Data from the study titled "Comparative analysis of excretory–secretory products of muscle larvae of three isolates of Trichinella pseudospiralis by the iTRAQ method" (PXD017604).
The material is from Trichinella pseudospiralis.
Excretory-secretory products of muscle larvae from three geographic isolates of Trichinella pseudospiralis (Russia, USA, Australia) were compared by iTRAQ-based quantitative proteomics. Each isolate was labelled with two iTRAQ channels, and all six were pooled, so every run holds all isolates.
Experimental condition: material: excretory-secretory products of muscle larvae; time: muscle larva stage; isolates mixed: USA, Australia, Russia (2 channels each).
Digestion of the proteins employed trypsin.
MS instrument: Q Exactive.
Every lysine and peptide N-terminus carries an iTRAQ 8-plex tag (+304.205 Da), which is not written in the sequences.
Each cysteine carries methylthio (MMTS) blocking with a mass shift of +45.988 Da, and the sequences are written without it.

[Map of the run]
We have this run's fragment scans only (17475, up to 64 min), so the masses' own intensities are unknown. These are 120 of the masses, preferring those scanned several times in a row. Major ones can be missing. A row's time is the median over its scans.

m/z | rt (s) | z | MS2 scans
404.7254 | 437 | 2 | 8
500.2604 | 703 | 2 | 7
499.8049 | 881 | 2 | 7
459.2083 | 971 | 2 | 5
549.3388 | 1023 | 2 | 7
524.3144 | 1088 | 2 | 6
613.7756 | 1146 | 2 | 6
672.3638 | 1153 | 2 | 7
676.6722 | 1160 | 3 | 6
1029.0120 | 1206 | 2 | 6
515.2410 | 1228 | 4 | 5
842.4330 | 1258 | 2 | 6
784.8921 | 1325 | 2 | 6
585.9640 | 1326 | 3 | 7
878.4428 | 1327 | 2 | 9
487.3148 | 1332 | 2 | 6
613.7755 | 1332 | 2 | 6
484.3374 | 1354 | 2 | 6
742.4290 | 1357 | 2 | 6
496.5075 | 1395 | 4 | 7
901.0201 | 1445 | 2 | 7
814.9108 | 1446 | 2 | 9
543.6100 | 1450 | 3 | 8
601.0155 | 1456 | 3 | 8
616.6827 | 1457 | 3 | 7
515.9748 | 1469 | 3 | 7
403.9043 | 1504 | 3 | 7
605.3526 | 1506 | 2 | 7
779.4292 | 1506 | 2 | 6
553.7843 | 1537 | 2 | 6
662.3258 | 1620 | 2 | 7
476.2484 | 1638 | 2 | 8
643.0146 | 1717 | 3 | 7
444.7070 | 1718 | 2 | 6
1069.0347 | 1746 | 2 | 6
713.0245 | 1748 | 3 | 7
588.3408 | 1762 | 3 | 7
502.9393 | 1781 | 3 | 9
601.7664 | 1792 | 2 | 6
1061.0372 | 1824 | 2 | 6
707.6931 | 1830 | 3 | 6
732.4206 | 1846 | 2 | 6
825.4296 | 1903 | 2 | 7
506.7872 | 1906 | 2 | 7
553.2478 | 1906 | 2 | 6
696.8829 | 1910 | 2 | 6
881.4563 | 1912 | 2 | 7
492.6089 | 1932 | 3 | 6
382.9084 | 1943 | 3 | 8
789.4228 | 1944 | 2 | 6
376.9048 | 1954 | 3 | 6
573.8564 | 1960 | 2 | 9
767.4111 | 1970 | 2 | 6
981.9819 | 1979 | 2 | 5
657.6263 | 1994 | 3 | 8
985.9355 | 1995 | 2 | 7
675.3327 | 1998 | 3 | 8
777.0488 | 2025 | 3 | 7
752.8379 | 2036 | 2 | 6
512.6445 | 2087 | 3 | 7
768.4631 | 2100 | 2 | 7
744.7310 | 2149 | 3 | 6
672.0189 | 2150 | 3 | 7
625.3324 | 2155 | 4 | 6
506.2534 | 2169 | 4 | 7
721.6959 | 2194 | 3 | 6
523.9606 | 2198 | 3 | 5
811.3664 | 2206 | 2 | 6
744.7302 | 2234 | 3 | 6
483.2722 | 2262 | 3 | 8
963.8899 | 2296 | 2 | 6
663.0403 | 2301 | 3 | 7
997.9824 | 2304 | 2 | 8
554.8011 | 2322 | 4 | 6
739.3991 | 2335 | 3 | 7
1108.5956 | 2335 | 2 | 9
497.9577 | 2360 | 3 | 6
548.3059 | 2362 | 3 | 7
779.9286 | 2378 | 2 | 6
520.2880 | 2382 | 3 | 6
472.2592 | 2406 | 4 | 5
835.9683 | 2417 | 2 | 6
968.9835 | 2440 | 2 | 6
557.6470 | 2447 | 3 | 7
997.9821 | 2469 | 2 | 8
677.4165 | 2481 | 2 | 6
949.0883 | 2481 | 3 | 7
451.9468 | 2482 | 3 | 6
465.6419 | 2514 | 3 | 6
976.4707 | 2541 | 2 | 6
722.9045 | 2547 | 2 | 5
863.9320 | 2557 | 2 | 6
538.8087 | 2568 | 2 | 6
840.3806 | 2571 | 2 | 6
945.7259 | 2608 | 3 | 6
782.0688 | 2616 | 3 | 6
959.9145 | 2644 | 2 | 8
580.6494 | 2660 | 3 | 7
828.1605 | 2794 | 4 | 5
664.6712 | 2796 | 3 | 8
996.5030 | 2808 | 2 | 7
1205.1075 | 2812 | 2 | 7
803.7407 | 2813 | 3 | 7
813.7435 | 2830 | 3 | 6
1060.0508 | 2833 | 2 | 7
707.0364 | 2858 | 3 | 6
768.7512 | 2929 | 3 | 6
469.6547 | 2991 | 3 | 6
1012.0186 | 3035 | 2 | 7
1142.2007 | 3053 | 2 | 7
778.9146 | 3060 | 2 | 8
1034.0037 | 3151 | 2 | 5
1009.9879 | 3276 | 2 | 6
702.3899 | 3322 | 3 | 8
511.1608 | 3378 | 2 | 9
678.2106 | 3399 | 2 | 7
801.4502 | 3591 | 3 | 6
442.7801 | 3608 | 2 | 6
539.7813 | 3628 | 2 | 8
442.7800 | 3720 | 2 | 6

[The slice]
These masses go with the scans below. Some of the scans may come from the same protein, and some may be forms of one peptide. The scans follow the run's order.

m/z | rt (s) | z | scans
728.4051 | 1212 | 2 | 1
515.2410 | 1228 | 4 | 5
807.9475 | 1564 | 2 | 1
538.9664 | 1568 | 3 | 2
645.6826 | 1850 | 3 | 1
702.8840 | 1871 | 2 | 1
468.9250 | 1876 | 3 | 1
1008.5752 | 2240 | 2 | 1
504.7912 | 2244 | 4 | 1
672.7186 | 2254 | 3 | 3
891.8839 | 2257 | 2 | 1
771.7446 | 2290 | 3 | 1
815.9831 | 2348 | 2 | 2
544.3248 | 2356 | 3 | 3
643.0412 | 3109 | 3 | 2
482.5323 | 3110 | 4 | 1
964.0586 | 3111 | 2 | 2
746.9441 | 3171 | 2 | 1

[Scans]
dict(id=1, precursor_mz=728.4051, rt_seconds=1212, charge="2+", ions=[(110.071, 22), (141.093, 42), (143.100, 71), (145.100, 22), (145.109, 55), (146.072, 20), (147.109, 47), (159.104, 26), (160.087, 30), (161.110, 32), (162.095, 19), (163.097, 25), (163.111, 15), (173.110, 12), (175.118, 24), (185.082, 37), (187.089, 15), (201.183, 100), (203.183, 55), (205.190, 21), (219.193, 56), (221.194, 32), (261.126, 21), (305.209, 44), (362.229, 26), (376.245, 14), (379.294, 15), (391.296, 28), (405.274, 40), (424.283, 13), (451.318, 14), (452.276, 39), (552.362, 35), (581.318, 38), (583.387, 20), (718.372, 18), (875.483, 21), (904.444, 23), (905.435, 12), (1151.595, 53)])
Annotated peaks:
mz,ion
451.318,y1 +K
552.362,y2 +T
875.483,y5 +HAD
452.276,b1 +F
581.318,b2 +E
718.372,b3 +H
904.444,b5 +AD
424.283,a1
110.071,imm. H
305.209,tag ion
Peptide call: FEHADTK (0.98)
From: Cleavage and polyadenylation specificity factor subunit 2 (Piezo1, A0A0V1JU74)

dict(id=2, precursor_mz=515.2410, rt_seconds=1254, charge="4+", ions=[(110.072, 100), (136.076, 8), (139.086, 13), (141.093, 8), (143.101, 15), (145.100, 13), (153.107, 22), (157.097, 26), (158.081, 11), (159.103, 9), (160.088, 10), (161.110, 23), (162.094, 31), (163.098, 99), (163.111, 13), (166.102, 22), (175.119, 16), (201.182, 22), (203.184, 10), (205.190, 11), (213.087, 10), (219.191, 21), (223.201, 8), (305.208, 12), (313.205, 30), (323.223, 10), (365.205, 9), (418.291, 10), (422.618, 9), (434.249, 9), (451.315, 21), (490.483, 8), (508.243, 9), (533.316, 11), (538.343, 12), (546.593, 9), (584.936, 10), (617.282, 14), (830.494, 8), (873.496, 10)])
Annotated peaks: nothing assigned
Peptide call: unknown

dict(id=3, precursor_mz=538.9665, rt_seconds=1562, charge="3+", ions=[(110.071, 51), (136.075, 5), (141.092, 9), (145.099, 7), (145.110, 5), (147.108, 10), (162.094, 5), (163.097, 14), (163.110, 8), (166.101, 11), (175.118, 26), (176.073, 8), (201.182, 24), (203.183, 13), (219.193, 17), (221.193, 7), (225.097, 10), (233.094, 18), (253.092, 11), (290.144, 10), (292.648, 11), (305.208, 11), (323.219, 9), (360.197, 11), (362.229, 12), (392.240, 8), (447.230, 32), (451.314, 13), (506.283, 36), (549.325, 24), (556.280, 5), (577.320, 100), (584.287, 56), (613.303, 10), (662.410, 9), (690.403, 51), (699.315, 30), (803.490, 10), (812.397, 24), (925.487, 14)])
Annotated peaks:
mz,ion
175.118,y1 +R
360.197,y3 +GQ
447.230,y4 +S
584.287,y5 +H
292.648,y5++
699.315,y6 +D
812.397,y7 +L
925.487,y8 +L
362.229,b1 +G
506.283,b3 +SG
577.320,b4 +A
690.403,b5 +I
803.490,b6 +L
549.325,a4
662.410,a5
225.097,HS internal
253.092,DH internal
110.071,imm. H
Peptide call: GSGAILLDHSGQR (0.99)
From: Cleavage and polyadenylation specificity factor subunit 2 (Piezo1, A0A0V1JU74)

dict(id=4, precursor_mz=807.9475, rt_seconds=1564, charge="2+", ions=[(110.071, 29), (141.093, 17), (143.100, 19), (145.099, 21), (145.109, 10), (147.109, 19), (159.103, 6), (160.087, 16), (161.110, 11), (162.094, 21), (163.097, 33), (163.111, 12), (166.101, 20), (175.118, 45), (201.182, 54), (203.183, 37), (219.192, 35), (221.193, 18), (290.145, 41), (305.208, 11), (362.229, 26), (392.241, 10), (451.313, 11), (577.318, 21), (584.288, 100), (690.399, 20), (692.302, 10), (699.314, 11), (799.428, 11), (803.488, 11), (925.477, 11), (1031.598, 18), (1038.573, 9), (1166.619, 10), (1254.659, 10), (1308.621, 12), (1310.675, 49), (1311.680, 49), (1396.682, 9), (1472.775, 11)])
Same neutral mass as scan 3, in a different charge state and at about the same time. Recurring here: scan 3's b1, b4, b5, b6, y1, y5, y6 and y8.
Annotated peaks:
mz,ion
175.118,y1 +R
584.288,y5
699.314,y6 +D
925.477,y8 +LL
1038.573,y9 +I
1166.619,y11 +GA
362.229,b1 +G
577.318,b4 +SGA
690.399,b5 +I
803.488,b6 +L
1031.598,b8 +LD
799.428,p-NH3++
110.071,imm. H
305.208,tag ion
Peptide call: GSGAILLDHSGQR (0.99)
From: Cleavage and polyadenylation specificity factor subunit 2 (Piezo1, A0A0V1JU74)

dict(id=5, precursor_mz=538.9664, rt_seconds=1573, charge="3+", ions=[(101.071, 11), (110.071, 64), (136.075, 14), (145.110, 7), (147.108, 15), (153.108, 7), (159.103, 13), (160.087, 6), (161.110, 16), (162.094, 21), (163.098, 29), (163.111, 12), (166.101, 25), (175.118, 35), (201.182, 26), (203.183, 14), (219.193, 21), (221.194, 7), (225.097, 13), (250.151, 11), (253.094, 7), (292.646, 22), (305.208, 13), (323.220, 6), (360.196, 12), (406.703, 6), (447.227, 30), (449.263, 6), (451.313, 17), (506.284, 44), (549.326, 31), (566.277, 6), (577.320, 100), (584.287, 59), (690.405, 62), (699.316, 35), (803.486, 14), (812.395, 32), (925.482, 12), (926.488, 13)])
The same precursor as scan 3 and at about the same time. Recurring here: scan 3's y1, y3, y4, y5, y5++, y6, y7 and y8.
Annotated peaks:
mz,ion
175.118,y1 +R
360.196,y3 +GQ
447.227,y4 +S
584.287,y5 +H
292.646,y5++
699.316,y6 +D
812.395,y7 +L
406.703,y7++
925.482,y8 +L
449.263,b2 +GS
506.284,b3 +G
577.320,b4 +A
690.405,b5 +I
803.486,b6 +L
566.277,y5-H2O
549.326,a4
225.097,HS internal
101.071,imm. Q
110.071,imm. H
305.208,tag ion
926.488,y8 isotope
Peptide call: GSGAILLDHSGQR (0.99)
From: Cleavage and polyadenylation specificity factor subunit 2 (Piezo1, A0A0V1JU74)

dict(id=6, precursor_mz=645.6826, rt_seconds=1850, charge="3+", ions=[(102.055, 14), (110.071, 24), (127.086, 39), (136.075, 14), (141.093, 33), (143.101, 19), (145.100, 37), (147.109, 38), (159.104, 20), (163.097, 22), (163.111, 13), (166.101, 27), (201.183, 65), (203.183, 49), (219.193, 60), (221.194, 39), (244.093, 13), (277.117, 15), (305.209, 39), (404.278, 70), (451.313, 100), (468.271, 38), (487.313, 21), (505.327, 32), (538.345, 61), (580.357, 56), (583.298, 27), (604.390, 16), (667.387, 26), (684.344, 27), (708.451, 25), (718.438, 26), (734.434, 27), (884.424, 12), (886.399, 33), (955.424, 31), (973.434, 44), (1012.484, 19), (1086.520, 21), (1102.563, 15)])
Annotated peaks:
mz,ion
451.313,y1 +K
538.345,y2 +S
667.387,y3 +E
404.278,b1 +V
505.327,b2 +T
604.390,b3 +V
718.438,b4 +N
487.313,b2-H2O
1102.563,b8-H2O
102.055,imm. E
305.209,tag ion
Peptide call: VTVNEDGTFESK with an M+1 precursor (0.99)
From: Uncharacterized protein (T4B_3569, A0A0V1JHL1)

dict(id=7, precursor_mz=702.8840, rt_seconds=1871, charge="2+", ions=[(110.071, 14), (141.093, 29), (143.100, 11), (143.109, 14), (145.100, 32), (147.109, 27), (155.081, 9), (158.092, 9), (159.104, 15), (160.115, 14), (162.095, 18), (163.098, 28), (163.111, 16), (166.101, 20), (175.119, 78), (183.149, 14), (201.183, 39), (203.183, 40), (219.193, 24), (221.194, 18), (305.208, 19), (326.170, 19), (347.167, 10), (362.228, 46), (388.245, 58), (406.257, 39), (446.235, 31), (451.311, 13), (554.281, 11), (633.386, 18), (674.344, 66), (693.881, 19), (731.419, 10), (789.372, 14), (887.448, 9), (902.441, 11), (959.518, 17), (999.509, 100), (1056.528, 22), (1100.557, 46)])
Annotated peaks:
mz,ion
175.119,y1 +R
347.167,y3 +GD
446.235,y4 +V
674.344,y6 +VE
789.372,y7 +D
999.509,y9 +PI
406.257,b1 +T
731.419,b4 +PID
158.092,y1-NH3
693.881,p-H2O++
326.170,PID internal
554.281,PIDVE internal
Peptide call: TPIDVEVGDR (0.99)
From: MAM domain-containing protein (T4B_3904, A0A0V1JFC7)

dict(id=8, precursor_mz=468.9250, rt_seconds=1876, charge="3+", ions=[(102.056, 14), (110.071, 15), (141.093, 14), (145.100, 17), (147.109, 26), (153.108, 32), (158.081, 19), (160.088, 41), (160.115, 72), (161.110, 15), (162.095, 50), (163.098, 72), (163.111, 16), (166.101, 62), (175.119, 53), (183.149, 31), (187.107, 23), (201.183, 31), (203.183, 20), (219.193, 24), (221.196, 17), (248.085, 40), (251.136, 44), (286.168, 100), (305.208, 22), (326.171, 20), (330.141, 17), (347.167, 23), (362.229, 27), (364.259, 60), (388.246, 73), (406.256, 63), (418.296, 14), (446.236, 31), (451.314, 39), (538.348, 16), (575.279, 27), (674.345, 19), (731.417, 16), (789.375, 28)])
Same neutral mass as scan 7, in a different charge state and at about the same time. The peaks in common include that scan's b1, b4, y1, y3, y4, y6 and y7.
Annotated peaks:
mz,ion
175.119,y1 +R
347.167,y3 +GD
446.236,y4 +V
575.279,y5 +E
674.345,y6 +V
789.375,y7 +D
406.256,b1 +T
731.417,b4 +PID
330.141,y3-NH3
326.171,PID internal
102.056,imm. E
Peptide call: TPIDVEVGDR (0.99)
From: MAM domain-containing protein (T4B_3904, A0A0V1JFC7)

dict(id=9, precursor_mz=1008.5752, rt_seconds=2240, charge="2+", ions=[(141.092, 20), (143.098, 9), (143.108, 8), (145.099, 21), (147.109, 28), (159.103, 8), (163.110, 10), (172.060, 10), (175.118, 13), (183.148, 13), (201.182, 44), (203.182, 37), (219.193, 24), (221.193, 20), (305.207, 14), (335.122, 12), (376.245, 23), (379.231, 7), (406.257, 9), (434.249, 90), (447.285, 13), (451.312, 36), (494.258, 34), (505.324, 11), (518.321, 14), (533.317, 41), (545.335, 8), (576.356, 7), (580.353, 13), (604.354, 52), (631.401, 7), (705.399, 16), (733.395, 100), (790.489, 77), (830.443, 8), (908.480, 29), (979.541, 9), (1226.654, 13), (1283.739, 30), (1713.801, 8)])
Annotated peaks:
mz,ion
451.312,y1 +K
580.353,y2 +E
790.489,y4 +PI
1283.739,y9
434.249,b1 +E
533.317,b2 +V
604.354,b3 +A
733.395,b4 +E
830.443,b5 +P
1226.654,b9
406.257,a1
505.324,a2
576.356,a3
705.399,a4
379.231,PPIA internal
494.258,PPIAD internal
305.207,tag ion
Peptide call: EVAEPPIADPIEK (0.99)
From: Peptidase S1 domain-containing protein (T4D_10447, A0A0V1FZ71)

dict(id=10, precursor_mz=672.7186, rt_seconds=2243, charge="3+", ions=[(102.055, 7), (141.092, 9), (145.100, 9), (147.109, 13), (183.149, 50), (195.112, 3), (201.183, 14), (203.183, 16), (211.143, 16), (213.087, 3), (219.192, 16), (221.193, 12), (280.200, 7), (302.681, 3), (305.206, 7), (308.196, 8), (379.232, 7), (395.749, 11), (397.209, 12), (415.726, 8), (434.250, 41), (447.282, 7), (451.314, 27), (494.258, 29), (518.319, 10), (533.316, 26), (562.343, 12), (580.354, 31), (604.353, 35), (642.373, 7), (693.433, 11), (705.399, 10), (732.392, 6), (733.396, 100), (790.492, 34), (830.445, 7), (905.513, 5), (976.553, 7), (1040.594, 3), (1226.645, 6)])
Same neutral mass as scan 9, in a different charge state and at about the same time. The peaks in common include scan 9's b2, b3, b4, b5, b9, y1, y2 and y4.
Annotated peaks:
mz,ion
451.314,y1 +K
580.354,y2 +E
693.433,y3 +I
790.492,y4 +P
395.749,y4++
905.513,y5 +D
976.553,y6 +A
642.373,y9++ +PPI
434.250,b1 +E
533.316,b2 +V
604.353,b3 +A
733.396,b4 +E
830.445,b5 +P
1040.594,b7 +PI
1226.645,b9 +AD
562.343,y2-H2O
705.399,a4
183.149,PI-CO internal
195.112,PP internal
211.143,PI internal
213.087,DP internal
308.196,PPI internal
379.232,PPIA internal
494.258,PPIAD internal
102.055,imm. E
Peptide call: EVAEPPIADPIEK (0.99)
From: Peptidase S1 domain-containing protein (T4D_10447, A0A0V1FZ71)

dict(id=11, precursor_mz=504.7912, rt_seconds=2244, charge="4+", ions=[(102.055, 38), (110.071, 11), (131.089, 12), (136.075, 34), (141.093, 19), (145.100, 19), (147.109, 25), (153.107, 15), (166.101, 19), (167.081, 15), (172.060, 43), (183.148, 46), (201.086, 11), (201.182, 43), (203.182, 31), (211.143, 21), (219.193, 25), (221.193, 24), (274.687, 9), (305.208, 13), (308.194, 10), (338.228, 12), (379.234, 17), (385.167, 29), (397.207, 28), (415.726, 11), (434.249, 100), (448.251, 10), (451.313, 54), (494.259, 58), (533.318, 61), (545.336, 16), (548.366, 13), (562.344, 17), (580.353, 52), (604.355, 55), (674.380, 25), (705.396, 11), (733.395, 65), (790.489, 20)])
Same neutral mass as scan 9, at another charge and at about the same time. Recurring here: scan 9's b1, b2, b3, b4, y1, y2 and y4.
Annotated peaks:
mz,ion
451.313,y1 +K
580.353,y2 +E
790.489,y4 +PI
434.249,b1 +E
533.318,b2 +V
604.355,b3 +A
733.395,b4 +E
562.344,y2-H2O
705.396,a4
308.194,PPI internal
397.207,VAEP internal
494.259,PPIAD internal
102.055,imm. E
305.208,tag ion
Peptide call: EVAEPPIADPIEK (0.99)
From: Peptidase S1 domain-containing protein (T4D_10447, A0A0V1FZ71)

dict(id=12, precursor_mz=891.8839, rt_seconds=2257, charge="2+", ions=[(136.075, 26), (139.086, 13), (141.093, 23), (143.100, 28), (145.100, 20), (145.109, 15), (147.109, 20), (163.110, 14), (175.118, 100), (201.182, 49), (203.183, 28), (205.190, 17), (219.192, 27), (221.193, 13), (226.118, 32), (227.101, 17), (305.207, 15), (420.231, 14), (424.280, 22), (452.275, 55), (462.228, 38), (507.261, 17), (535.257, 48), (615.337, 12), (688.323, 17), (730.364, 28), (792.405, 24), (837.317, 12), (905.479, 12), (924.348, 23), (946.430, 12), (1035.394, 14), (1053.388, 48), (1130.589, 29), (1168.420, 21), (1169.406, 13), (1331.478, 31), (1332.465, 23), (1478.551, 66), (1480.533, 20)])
Annotated peaks:
mz,ion
175.118,y1 +R
462.228,y4 +ATD
688.323,y6 +PE
837.317,y7 +C
924.348,y8 +S
1053.388,y9 +E
1168.420,y10 +D
1331.478,y11 +Y
452.275,b1 +F
615.337,b2 +Y
730.364,b3 +D
946.430,b5 +ES
1035.394,y9-H2O
424.280,a1
227.101,PE internal
136.075,imm. Y
Peptide call: FYDESCPEATDR (0.99)
From: Uncharacterized protein (T4B_3569, A0A0V1JHL1)

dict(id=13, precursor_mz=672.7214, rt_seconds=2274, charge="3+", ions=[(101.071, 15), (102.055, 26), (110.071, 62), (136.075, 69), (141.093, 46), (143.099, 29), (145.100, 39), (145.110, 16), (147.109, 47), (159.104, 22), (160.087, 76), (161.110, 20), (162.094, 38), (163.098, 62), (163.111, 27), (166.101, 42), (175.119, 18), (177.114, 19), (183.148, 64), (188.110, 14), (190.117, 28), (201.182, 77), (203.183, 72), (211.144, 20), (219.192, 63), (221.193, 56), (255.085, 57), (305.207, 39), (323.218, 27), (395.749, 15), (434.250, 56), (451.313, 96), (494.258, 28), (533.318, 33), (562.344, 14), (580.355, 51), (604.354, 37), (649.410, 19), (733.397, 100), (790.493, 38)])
Same neutral mass as scan 9, in a different charge state. Shared peaks include that scan's b1, b2, b3, b4, y1, y2 and y4.
Annotated peaks:
mz,ion
451.313,y1 +K
580.355,y2 +E
790.493,y4 +PI
395.749,y4++
434.250,b1 +E
533.318,b2 +V
604.354,b3 +A
733.397,b4 +E
562.344,y2-H2O
494.258,PPIAD internal
102.055,imm. E
305.207,tag ion
Peptide call: EVAEPPIADPIEK (0.99)
From: Peptidase S1 domain-containing protein (T4D_10447, A0A0V1FZ71)

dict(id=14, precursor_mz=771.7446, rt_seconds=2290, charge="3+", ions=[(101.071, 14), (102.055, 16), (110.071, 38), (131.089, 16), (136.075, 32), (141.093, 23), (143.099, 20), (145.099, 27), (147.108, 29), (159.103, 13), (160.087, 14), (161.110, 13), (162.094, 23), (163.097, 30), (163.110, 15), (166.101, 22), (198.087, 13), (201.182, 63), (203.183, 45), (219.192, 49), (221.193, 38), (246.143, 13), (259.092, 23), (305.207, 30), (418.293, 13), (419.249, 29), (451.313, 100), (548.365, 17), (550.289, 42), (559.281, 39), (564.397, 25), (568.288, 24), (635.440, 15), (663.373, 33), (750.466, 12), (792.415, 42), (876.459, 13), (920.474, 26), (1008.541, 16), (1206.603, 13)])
Annotated peaks:
mz,ion
451.313,y1 +K
564.397,y2 +L
635.440,y3 +A
750.466,y4 +D
1008.541,y6 +EE
419.249,b1 +N
550.289,b2 +M
663.373,b3 +L
792.415,b4 +E
920.474,b5 +Q
1206.603,b8 +NTA
101.071,imm. Q
102.055,imm. E
Peptide call: NMLEQNTAVEEDALK (0.99)
From: peptidylprolyl isomerase (Adsl, A0A0V1E652)

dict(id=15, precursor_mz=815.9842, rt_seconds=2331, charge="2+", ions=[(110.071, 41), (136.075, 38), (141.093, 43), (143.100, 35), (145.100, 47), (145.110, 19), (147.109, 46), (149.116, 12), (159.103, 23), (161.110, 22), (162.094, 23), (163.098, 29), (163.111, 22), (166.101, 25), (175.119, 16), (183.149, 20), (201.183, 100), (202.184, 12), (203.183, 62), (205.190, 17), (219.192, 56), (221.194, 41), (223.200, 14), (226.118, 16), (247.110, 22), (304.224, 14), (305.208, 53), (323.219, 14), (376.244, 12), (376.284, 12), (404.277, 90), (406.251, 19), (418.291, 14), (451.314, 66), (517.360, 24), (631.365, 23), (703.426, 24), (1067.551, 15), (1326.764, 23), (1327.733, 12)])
Annotated peaks:
mz,ion
451.314,y1 +K
404.277,b1 +V
517.360,b2 +L
703.426,b4 +AD
1067.551,b7 +YSN
376.284,a1
136.075,imm. Y
305.208,tag ion
Peptide call: VLADYSNIK (0.99)
From: Cytosol aminopeptidase (lap3, A0A0V0XIQ8)

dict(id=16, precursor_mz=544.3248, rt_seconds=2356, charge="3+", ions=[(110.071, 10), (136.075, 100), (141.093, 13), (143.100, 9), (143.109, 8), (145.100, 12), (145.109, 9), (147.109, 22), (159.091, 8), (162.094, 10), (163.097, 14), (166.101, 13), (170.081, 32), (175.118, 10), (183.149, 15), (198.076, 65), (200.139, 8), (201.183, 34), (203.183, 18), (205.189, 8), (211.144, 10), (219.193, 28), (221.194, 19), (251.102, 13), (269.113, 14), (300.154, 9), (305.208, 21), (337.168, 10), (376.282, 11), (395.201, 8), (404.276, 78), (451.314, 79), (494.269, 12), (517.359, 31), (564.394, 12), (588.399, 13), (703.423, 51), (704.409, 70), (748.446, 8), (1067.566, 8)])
The same neutral mass as scan 15, in a different charge state and at about the same time. Shared peaks include scan 15's b1, b2, b4, b7 and y1.
Annotated peaks:
mz,ion
451.314,y1 +K
564.394,y2 +I
404.276,b1 +V
517.359,b2 +L
588.399,b3 +A
703.423,b4 +D
1067.566,b7 +YSN
748.446,y4-NH3
376.282,a1
251.102,YS internal
300.154,LAD internal
136.075,imm. Y
305.208,tag ion
Peptide call: VLADYSNIK (0.99)
From: Cytosol aminopeptidase (lap3, A0A0V0XIQ8)

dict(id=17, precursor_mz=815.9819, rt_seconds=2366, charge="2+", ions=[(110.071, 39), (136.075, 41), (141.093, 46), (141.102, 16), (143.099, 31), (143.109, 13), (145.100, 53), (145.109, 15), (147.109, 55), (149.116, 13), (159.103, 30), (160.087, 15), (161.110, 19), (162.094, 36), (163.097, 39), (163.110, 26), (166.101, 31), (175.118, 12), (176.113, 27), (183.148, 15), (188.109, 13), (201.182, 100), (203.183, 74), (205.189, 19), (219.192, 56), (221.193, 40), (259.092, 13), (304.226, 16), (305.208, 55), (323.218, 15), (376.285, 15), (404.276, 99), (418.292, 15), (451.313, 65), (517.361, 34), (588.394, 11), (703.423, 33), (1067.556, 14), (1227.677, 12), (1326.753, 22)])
Same neutral mass as scan 16, in a different charge state and at about the same time. Recurring here: scan 16's b1, b2, b3, b4, b7 and y1.
Annotated peaks:
mz,ion
451.313,y1 +K
1227.677,y8
404.276,b1 +V
517.361,b2 +L
588.394,b3 +A
703.423,b4 +D
1067.556,b7 +YSN
376.285,a1
136.075,imm. Y
305.208,tag ion
Peptide call: VLADYSNIK (0.99)
From: Cytosol aminopeptidase (lap3, A0A0V0XIQ8)

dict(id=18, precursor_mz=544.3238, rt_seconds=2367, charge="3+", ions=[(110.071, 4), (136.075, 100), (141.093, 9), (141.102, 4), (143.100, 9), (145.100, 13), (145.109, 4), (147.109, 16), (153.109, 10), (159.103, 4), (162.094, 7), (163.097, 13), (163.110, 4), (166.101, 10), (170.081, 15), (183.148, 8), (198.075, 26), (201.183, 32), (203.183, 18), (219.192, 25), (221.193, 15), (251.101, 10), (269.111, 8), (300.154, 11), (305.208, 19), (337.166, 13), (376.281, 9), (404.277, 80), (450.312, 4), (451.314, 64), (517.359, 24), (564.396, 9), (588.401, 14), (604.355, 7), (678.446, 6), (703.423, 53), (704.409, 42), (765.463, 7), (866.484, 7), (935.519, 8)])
Same neutral mass as scan 17, in a different charge state and at about the same time. Recurring here: that scan's b1, b2, b3, b4 and y1.
Annotated peaks:
mz,ion
451.314,y1 +K
564.396,y2 +I
678.446,y3 +N
765.463,y4 +S
404.277,b1 +V
517.359,b2 +L
588.401,b3 +A
703.423,b4 +D
866.484,b5 +Y
376.281,a1
251.101,YS internal
300.154,LAD internal
136.075,imm. Y
305.208,tag ion
Peptide call: VLADYSNIK (0.99)
From: Cytosol aminopeptidase (lap3, A0A0V0XIQ8)

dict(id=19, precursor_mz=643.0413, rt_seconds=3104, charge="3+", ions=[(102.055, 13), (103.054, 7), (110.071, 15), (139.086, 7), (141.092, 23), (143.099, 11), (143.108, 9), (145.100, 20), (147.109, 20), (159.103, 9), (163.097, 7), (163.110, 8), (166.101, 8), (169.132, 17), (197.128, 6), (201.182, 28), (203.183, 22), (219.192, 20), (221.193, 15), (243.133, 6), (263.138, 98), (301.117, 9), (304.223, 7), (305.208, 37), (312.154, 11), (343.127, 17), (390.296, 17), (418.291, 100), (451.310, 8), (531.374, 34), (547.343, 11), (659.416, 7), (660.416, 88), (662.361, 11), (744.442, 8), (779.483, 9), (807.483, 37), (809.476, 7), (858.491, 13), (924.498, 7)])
Annotated peaks:
mz,ion
263.138,y2 +PF
809.476,y4 +KN
924.498,y5 +D
418.291,b1 +I
531.374,b2 +I
660.416,b3 +E
807.483,b4 +F
390.296,a1
779.483,a4
169.132,PV-CO internal
197.128,PV internal
243.133,IE internal
312.154,PVD internal
547.343,KN internal
858.491,PVDKN internal
102.055,imm. E
305.208,tag ion
Peptide call: IIEFPVDKNPF (0.99)
From: Peptidase S1 domain-containing protein (T4D_10447, A0A0V1FZ71)

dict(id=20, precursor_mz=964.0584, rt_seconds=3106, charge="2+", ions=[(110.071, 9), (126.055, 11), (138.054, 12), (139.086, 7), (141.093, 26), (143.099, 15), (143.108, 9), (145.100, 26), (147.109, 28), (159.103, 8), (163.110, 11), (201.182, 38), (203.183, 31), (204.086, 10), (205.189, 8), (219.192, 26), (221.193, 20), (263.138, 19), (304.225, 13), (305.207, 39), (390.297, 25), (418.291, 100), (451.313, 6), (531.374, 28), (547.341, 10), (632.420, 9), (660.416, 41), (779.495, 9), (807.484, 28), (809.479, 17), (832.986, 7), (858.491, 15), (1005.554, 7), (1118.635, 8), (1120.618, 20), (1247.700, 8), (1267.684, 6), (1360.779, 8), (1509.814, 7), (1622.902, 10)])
Same neutral mass as scan 19, at another charge and at about the same time. Recurring here: that scan's b1, b2, b3, b4, y2 and y4.
Annotated peaks:
mz,ion
263.138,y2 +PF
809.479,y4 +KN
1120.618,y7 +PVD
1267.684,y8 +F
1509.814,y10 +IE
418.291,b1 +I
531.374,b2 +I
660.416,b3 +E
807.484,b4 +F
1118.635,b7 +PVD
832.986,b9++ +KN
1005.554,y6-H2O
390.297,a1
632.420,a3
547.341,KN internal
858.491,PVDKN internal
305.207,tag ion
Peptide call: IIEFPVDKNPF (0.99)
From: Peptidase S1 domain-containing protein (T4D_10447, A0A0V1FZ71)

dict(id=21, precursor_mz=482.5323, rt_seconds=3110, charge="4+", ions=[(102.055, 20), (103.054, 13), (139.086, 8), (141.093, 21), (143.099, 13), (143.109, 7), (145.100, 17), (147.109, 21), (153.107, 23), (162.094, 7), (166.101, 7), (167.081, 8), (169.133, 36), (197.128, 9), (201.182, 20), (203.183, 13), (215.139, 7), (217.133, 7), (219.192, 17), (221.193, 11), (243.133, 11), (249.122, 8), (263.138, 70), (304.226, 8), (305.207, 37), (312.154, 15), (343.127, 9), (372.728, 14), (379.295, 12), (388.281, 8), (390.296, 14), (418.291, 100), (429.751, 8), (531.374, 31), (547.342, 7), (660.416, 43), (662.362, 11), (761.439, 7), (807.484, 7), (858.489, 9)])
Same neutral mass as scan 19, in a different charge state and at about the same time. Shared peaks include that scan's b1, b2, b3, b4 and y2.
Annotated peaks:
mz,ion
263.138,y2 +PF
418.291,b1 +I
531.374,b2 +I
660.416,b3 +E
807.484,b4 +F
390.296,a1
312.154,PVD internal
761.439,VDKN internal
858.489,PVDKN internal
102.055,imm. E
305.207,tag ion
Peptide call: IIEFPVDKNPF (0.99)
From: Peptidase S1 domain-containing protein (T4D_10447, A0A0V1FZ71)

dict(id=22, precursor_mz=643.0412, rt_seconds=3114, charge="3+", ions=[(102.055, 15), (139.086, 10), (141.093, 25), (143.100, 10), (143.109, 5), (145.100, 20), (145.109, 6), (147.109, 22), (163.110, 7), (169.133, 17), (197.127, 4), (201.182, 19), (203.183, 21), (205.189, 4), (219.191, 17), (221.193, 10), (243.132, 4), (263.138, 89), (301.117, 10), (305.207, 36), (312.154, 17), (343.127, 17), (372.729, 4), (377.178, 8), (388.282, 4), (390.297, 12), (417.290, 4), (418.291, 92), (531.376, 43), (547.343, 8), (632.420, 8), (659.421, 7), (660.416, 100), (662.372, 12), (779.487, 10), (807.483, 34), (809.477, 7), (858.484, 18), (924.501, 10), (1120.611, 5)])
Same precursor as scan 19 and at about the same time. Shared peaks include that scan's b1, b2, b3, b4, y2, y4 and y5.
Annotated peaks:
mz,ion
263.138,y2 +PF
377.178,y3 +N
809.477,y4 +K
924.501,y5 +D
1120.611,y7 +PV
418.291,b1 +I
531.376,b2 +I
660.416,b3 +E
807.483,b4 +F
390.297,a1
632.420,a3
779.487,a4
169.133,PV-CO internal
197.127,PV internal
243.132,IE internal
312.154,PVD internal
547.343,KN internal
662.372,DKN internal
858.484,PVDKN internal
102.055,imm. E
305.207,tag ion
Peptide call: IIEFPVDKNPF (0.99)
From: Peptidase S1 domain-containing protein (T4D_10447, A0A0V1FZ71)

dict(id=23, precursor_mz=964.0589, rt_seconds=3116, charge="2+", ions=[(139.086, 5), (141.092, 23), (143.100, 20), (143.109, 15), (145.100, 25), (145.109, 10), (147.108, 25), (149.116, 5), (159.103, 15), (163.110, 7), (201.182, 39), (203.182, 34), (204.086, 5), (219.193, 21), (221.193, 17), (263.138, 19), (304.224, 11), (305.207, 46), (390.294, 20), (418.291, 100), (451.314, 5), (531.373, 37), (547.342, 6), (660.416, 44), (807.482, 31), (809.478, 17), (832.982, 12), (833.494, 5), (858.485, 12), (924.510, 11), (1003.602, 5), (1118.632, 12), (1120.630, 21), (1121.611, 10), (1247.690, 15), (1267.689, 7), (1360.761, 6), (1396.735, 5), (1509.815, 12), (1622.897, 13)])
Same precursor as scan 20 and at about the same time. Shared peaks include that scan's b4, b7, b9++, y2, y4, y7, y8 and y10.
Annotated peaks:
mz,ion
263.138,y2 +PF
809.478,y4 +KN
924.510,y5 +D
1120.630,y7 +PV
1267.689,y8 +F
1396.735,y9 +E
1509.815,y10 +I
418.291,b1 +I
531.373,b2 +I
660.416,b3 +E
807.482,b4 +F
1003.602,b6 +PV
1118.632,b7 +D
832.982,b9++ +KN
390.294,a1
Peptide call: IIEFPVDKNPF (0.99)
From: Peptidase S1 domain-containing protein (T4D_10447, A0A0V1FZ71)

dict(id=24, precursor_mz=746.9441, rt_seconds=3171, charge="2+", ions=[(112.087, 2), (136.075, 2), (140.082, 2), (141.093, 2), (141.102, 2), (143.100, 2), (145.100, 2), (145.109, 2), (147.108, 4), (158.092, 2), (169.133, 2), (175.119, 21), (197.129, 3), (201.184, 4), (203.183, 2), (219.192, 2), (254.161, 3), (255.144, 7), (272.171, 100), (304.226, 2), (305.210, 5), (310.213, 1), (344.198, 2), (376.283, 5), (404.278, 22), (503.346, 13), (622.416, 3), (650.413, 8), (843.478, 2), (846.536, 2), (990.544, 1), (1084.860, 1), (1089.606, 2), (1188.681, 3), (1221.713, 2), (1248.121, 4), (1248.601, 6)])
Annotated peaks:
mz,ion
175.119,y1 +R
272.171,y2 +P
843.478,y7
990.544,y8 +F
1089.606,y9 +V
404.278,b1 +V
503.346,b2 +V
650.413,b3 +F
846.536,b5 +PV
1221.713,b8 +IFD
158.092,y1-NH3
254.161,y2-H2O
255.144,y2-NH3
376.283,a1
622.416,a3
169.133,PV-CO internal
197.129,PV internal
310.213,PVI internal
344.198,VFP internal
112.087,imm. R-NH3
305.210,tag ion
Peptide call: VVFPVIFDPR (0.99)
From: Cleavage and polyadenylation specificity factor subunit 2 (Piezo1, A0A0V1JU74)

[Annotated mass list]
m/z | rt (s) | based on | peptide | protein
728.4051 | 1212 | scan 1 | FEHADTK | Piezo1
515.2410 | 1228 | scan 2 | unknown | -
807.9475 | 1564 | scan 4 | GSGAILLDHSGQR | Piezo1
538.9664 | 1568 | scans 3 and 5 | GSGAILLDHSGQR | Piezo1
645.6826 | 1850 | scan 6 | VTVNEDGTFESK with an M+1 precursor | Uncharacterized protein (A0A0V1JHL1)
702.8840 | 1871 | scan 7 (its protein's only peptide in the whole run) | TPIDVEVGDR | MAM domain-containing protein (A0A0V1JFC7) (rests on one peptide)
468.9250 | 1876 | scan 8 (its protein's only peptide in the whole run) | TPIDVEVGDR | MAM domain-containing protein (A0A0V1JFC7) (rests on one peptide)
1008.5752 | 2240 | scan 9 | EVAEPPIADPIEK | Peptidase S1 domain-containing protein (A0A0V1FZ71)
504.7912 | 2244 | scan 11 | EVAEPPIADPIEK | Peptidase S1 domain-containing protein (A0A0V1FZ71)
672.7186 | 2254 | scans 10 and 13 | EVAEPPIADPIEK | Peptidase S1 domain-containing protein (A0A0V1FZ71)
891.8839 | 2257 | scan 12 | FYDESCPEATDR | Uncharacterized protein (A0A0V1JHL1)
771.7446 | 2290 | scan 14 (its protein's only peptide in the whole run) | NMLEQNTAVEEDALK | Adsl (rests on one peptide)
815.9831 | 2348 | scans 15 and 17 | VLADYSNIK | lap3
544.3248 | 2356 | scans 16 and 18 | VLADYSNIK | lap3
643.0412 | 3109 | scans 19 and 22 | IIEFPVDKNPF | Peptidase S1 domain-containing protein (A0A0V1FZ71)
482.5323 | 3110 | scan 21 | IIEFPVDKNPF | Peptidase S1 domain-containing protein (A0A0V1FZ71)
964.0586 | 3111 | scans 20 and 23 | IIEFPVDKNPF | Peptidase S1 domain-containing protein (A0A0V1FZ71)
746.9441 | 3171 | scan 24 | VVFPVIFDPR | Piezo1

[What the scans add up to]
- Scans 1, 3, 4, 5 and 24: 3 peptides of Cleavage and polyadenylation specificity factor subunit 2 (Piezo1, A0A0V1JU74). These scans cover residues 997-1003, 1096-1108 and 1207-1216 of its 1301 residues.
- Scans 6 and 12: 2 peptides of Uncharacterized protein (T4B_3569, A0A0V1JHL1). These scans cover residues 45-56 and 61-72 of its 125 residues.
- Scans 9, 10, 11, 13, 19, 20, 21, 22 and 23: 2 peptides of Peptidase S1 domain-containing protein (T4D_10447, A0A0V1FZ71). These scans cover residues 103-113 and 199-211 of its 282 residues.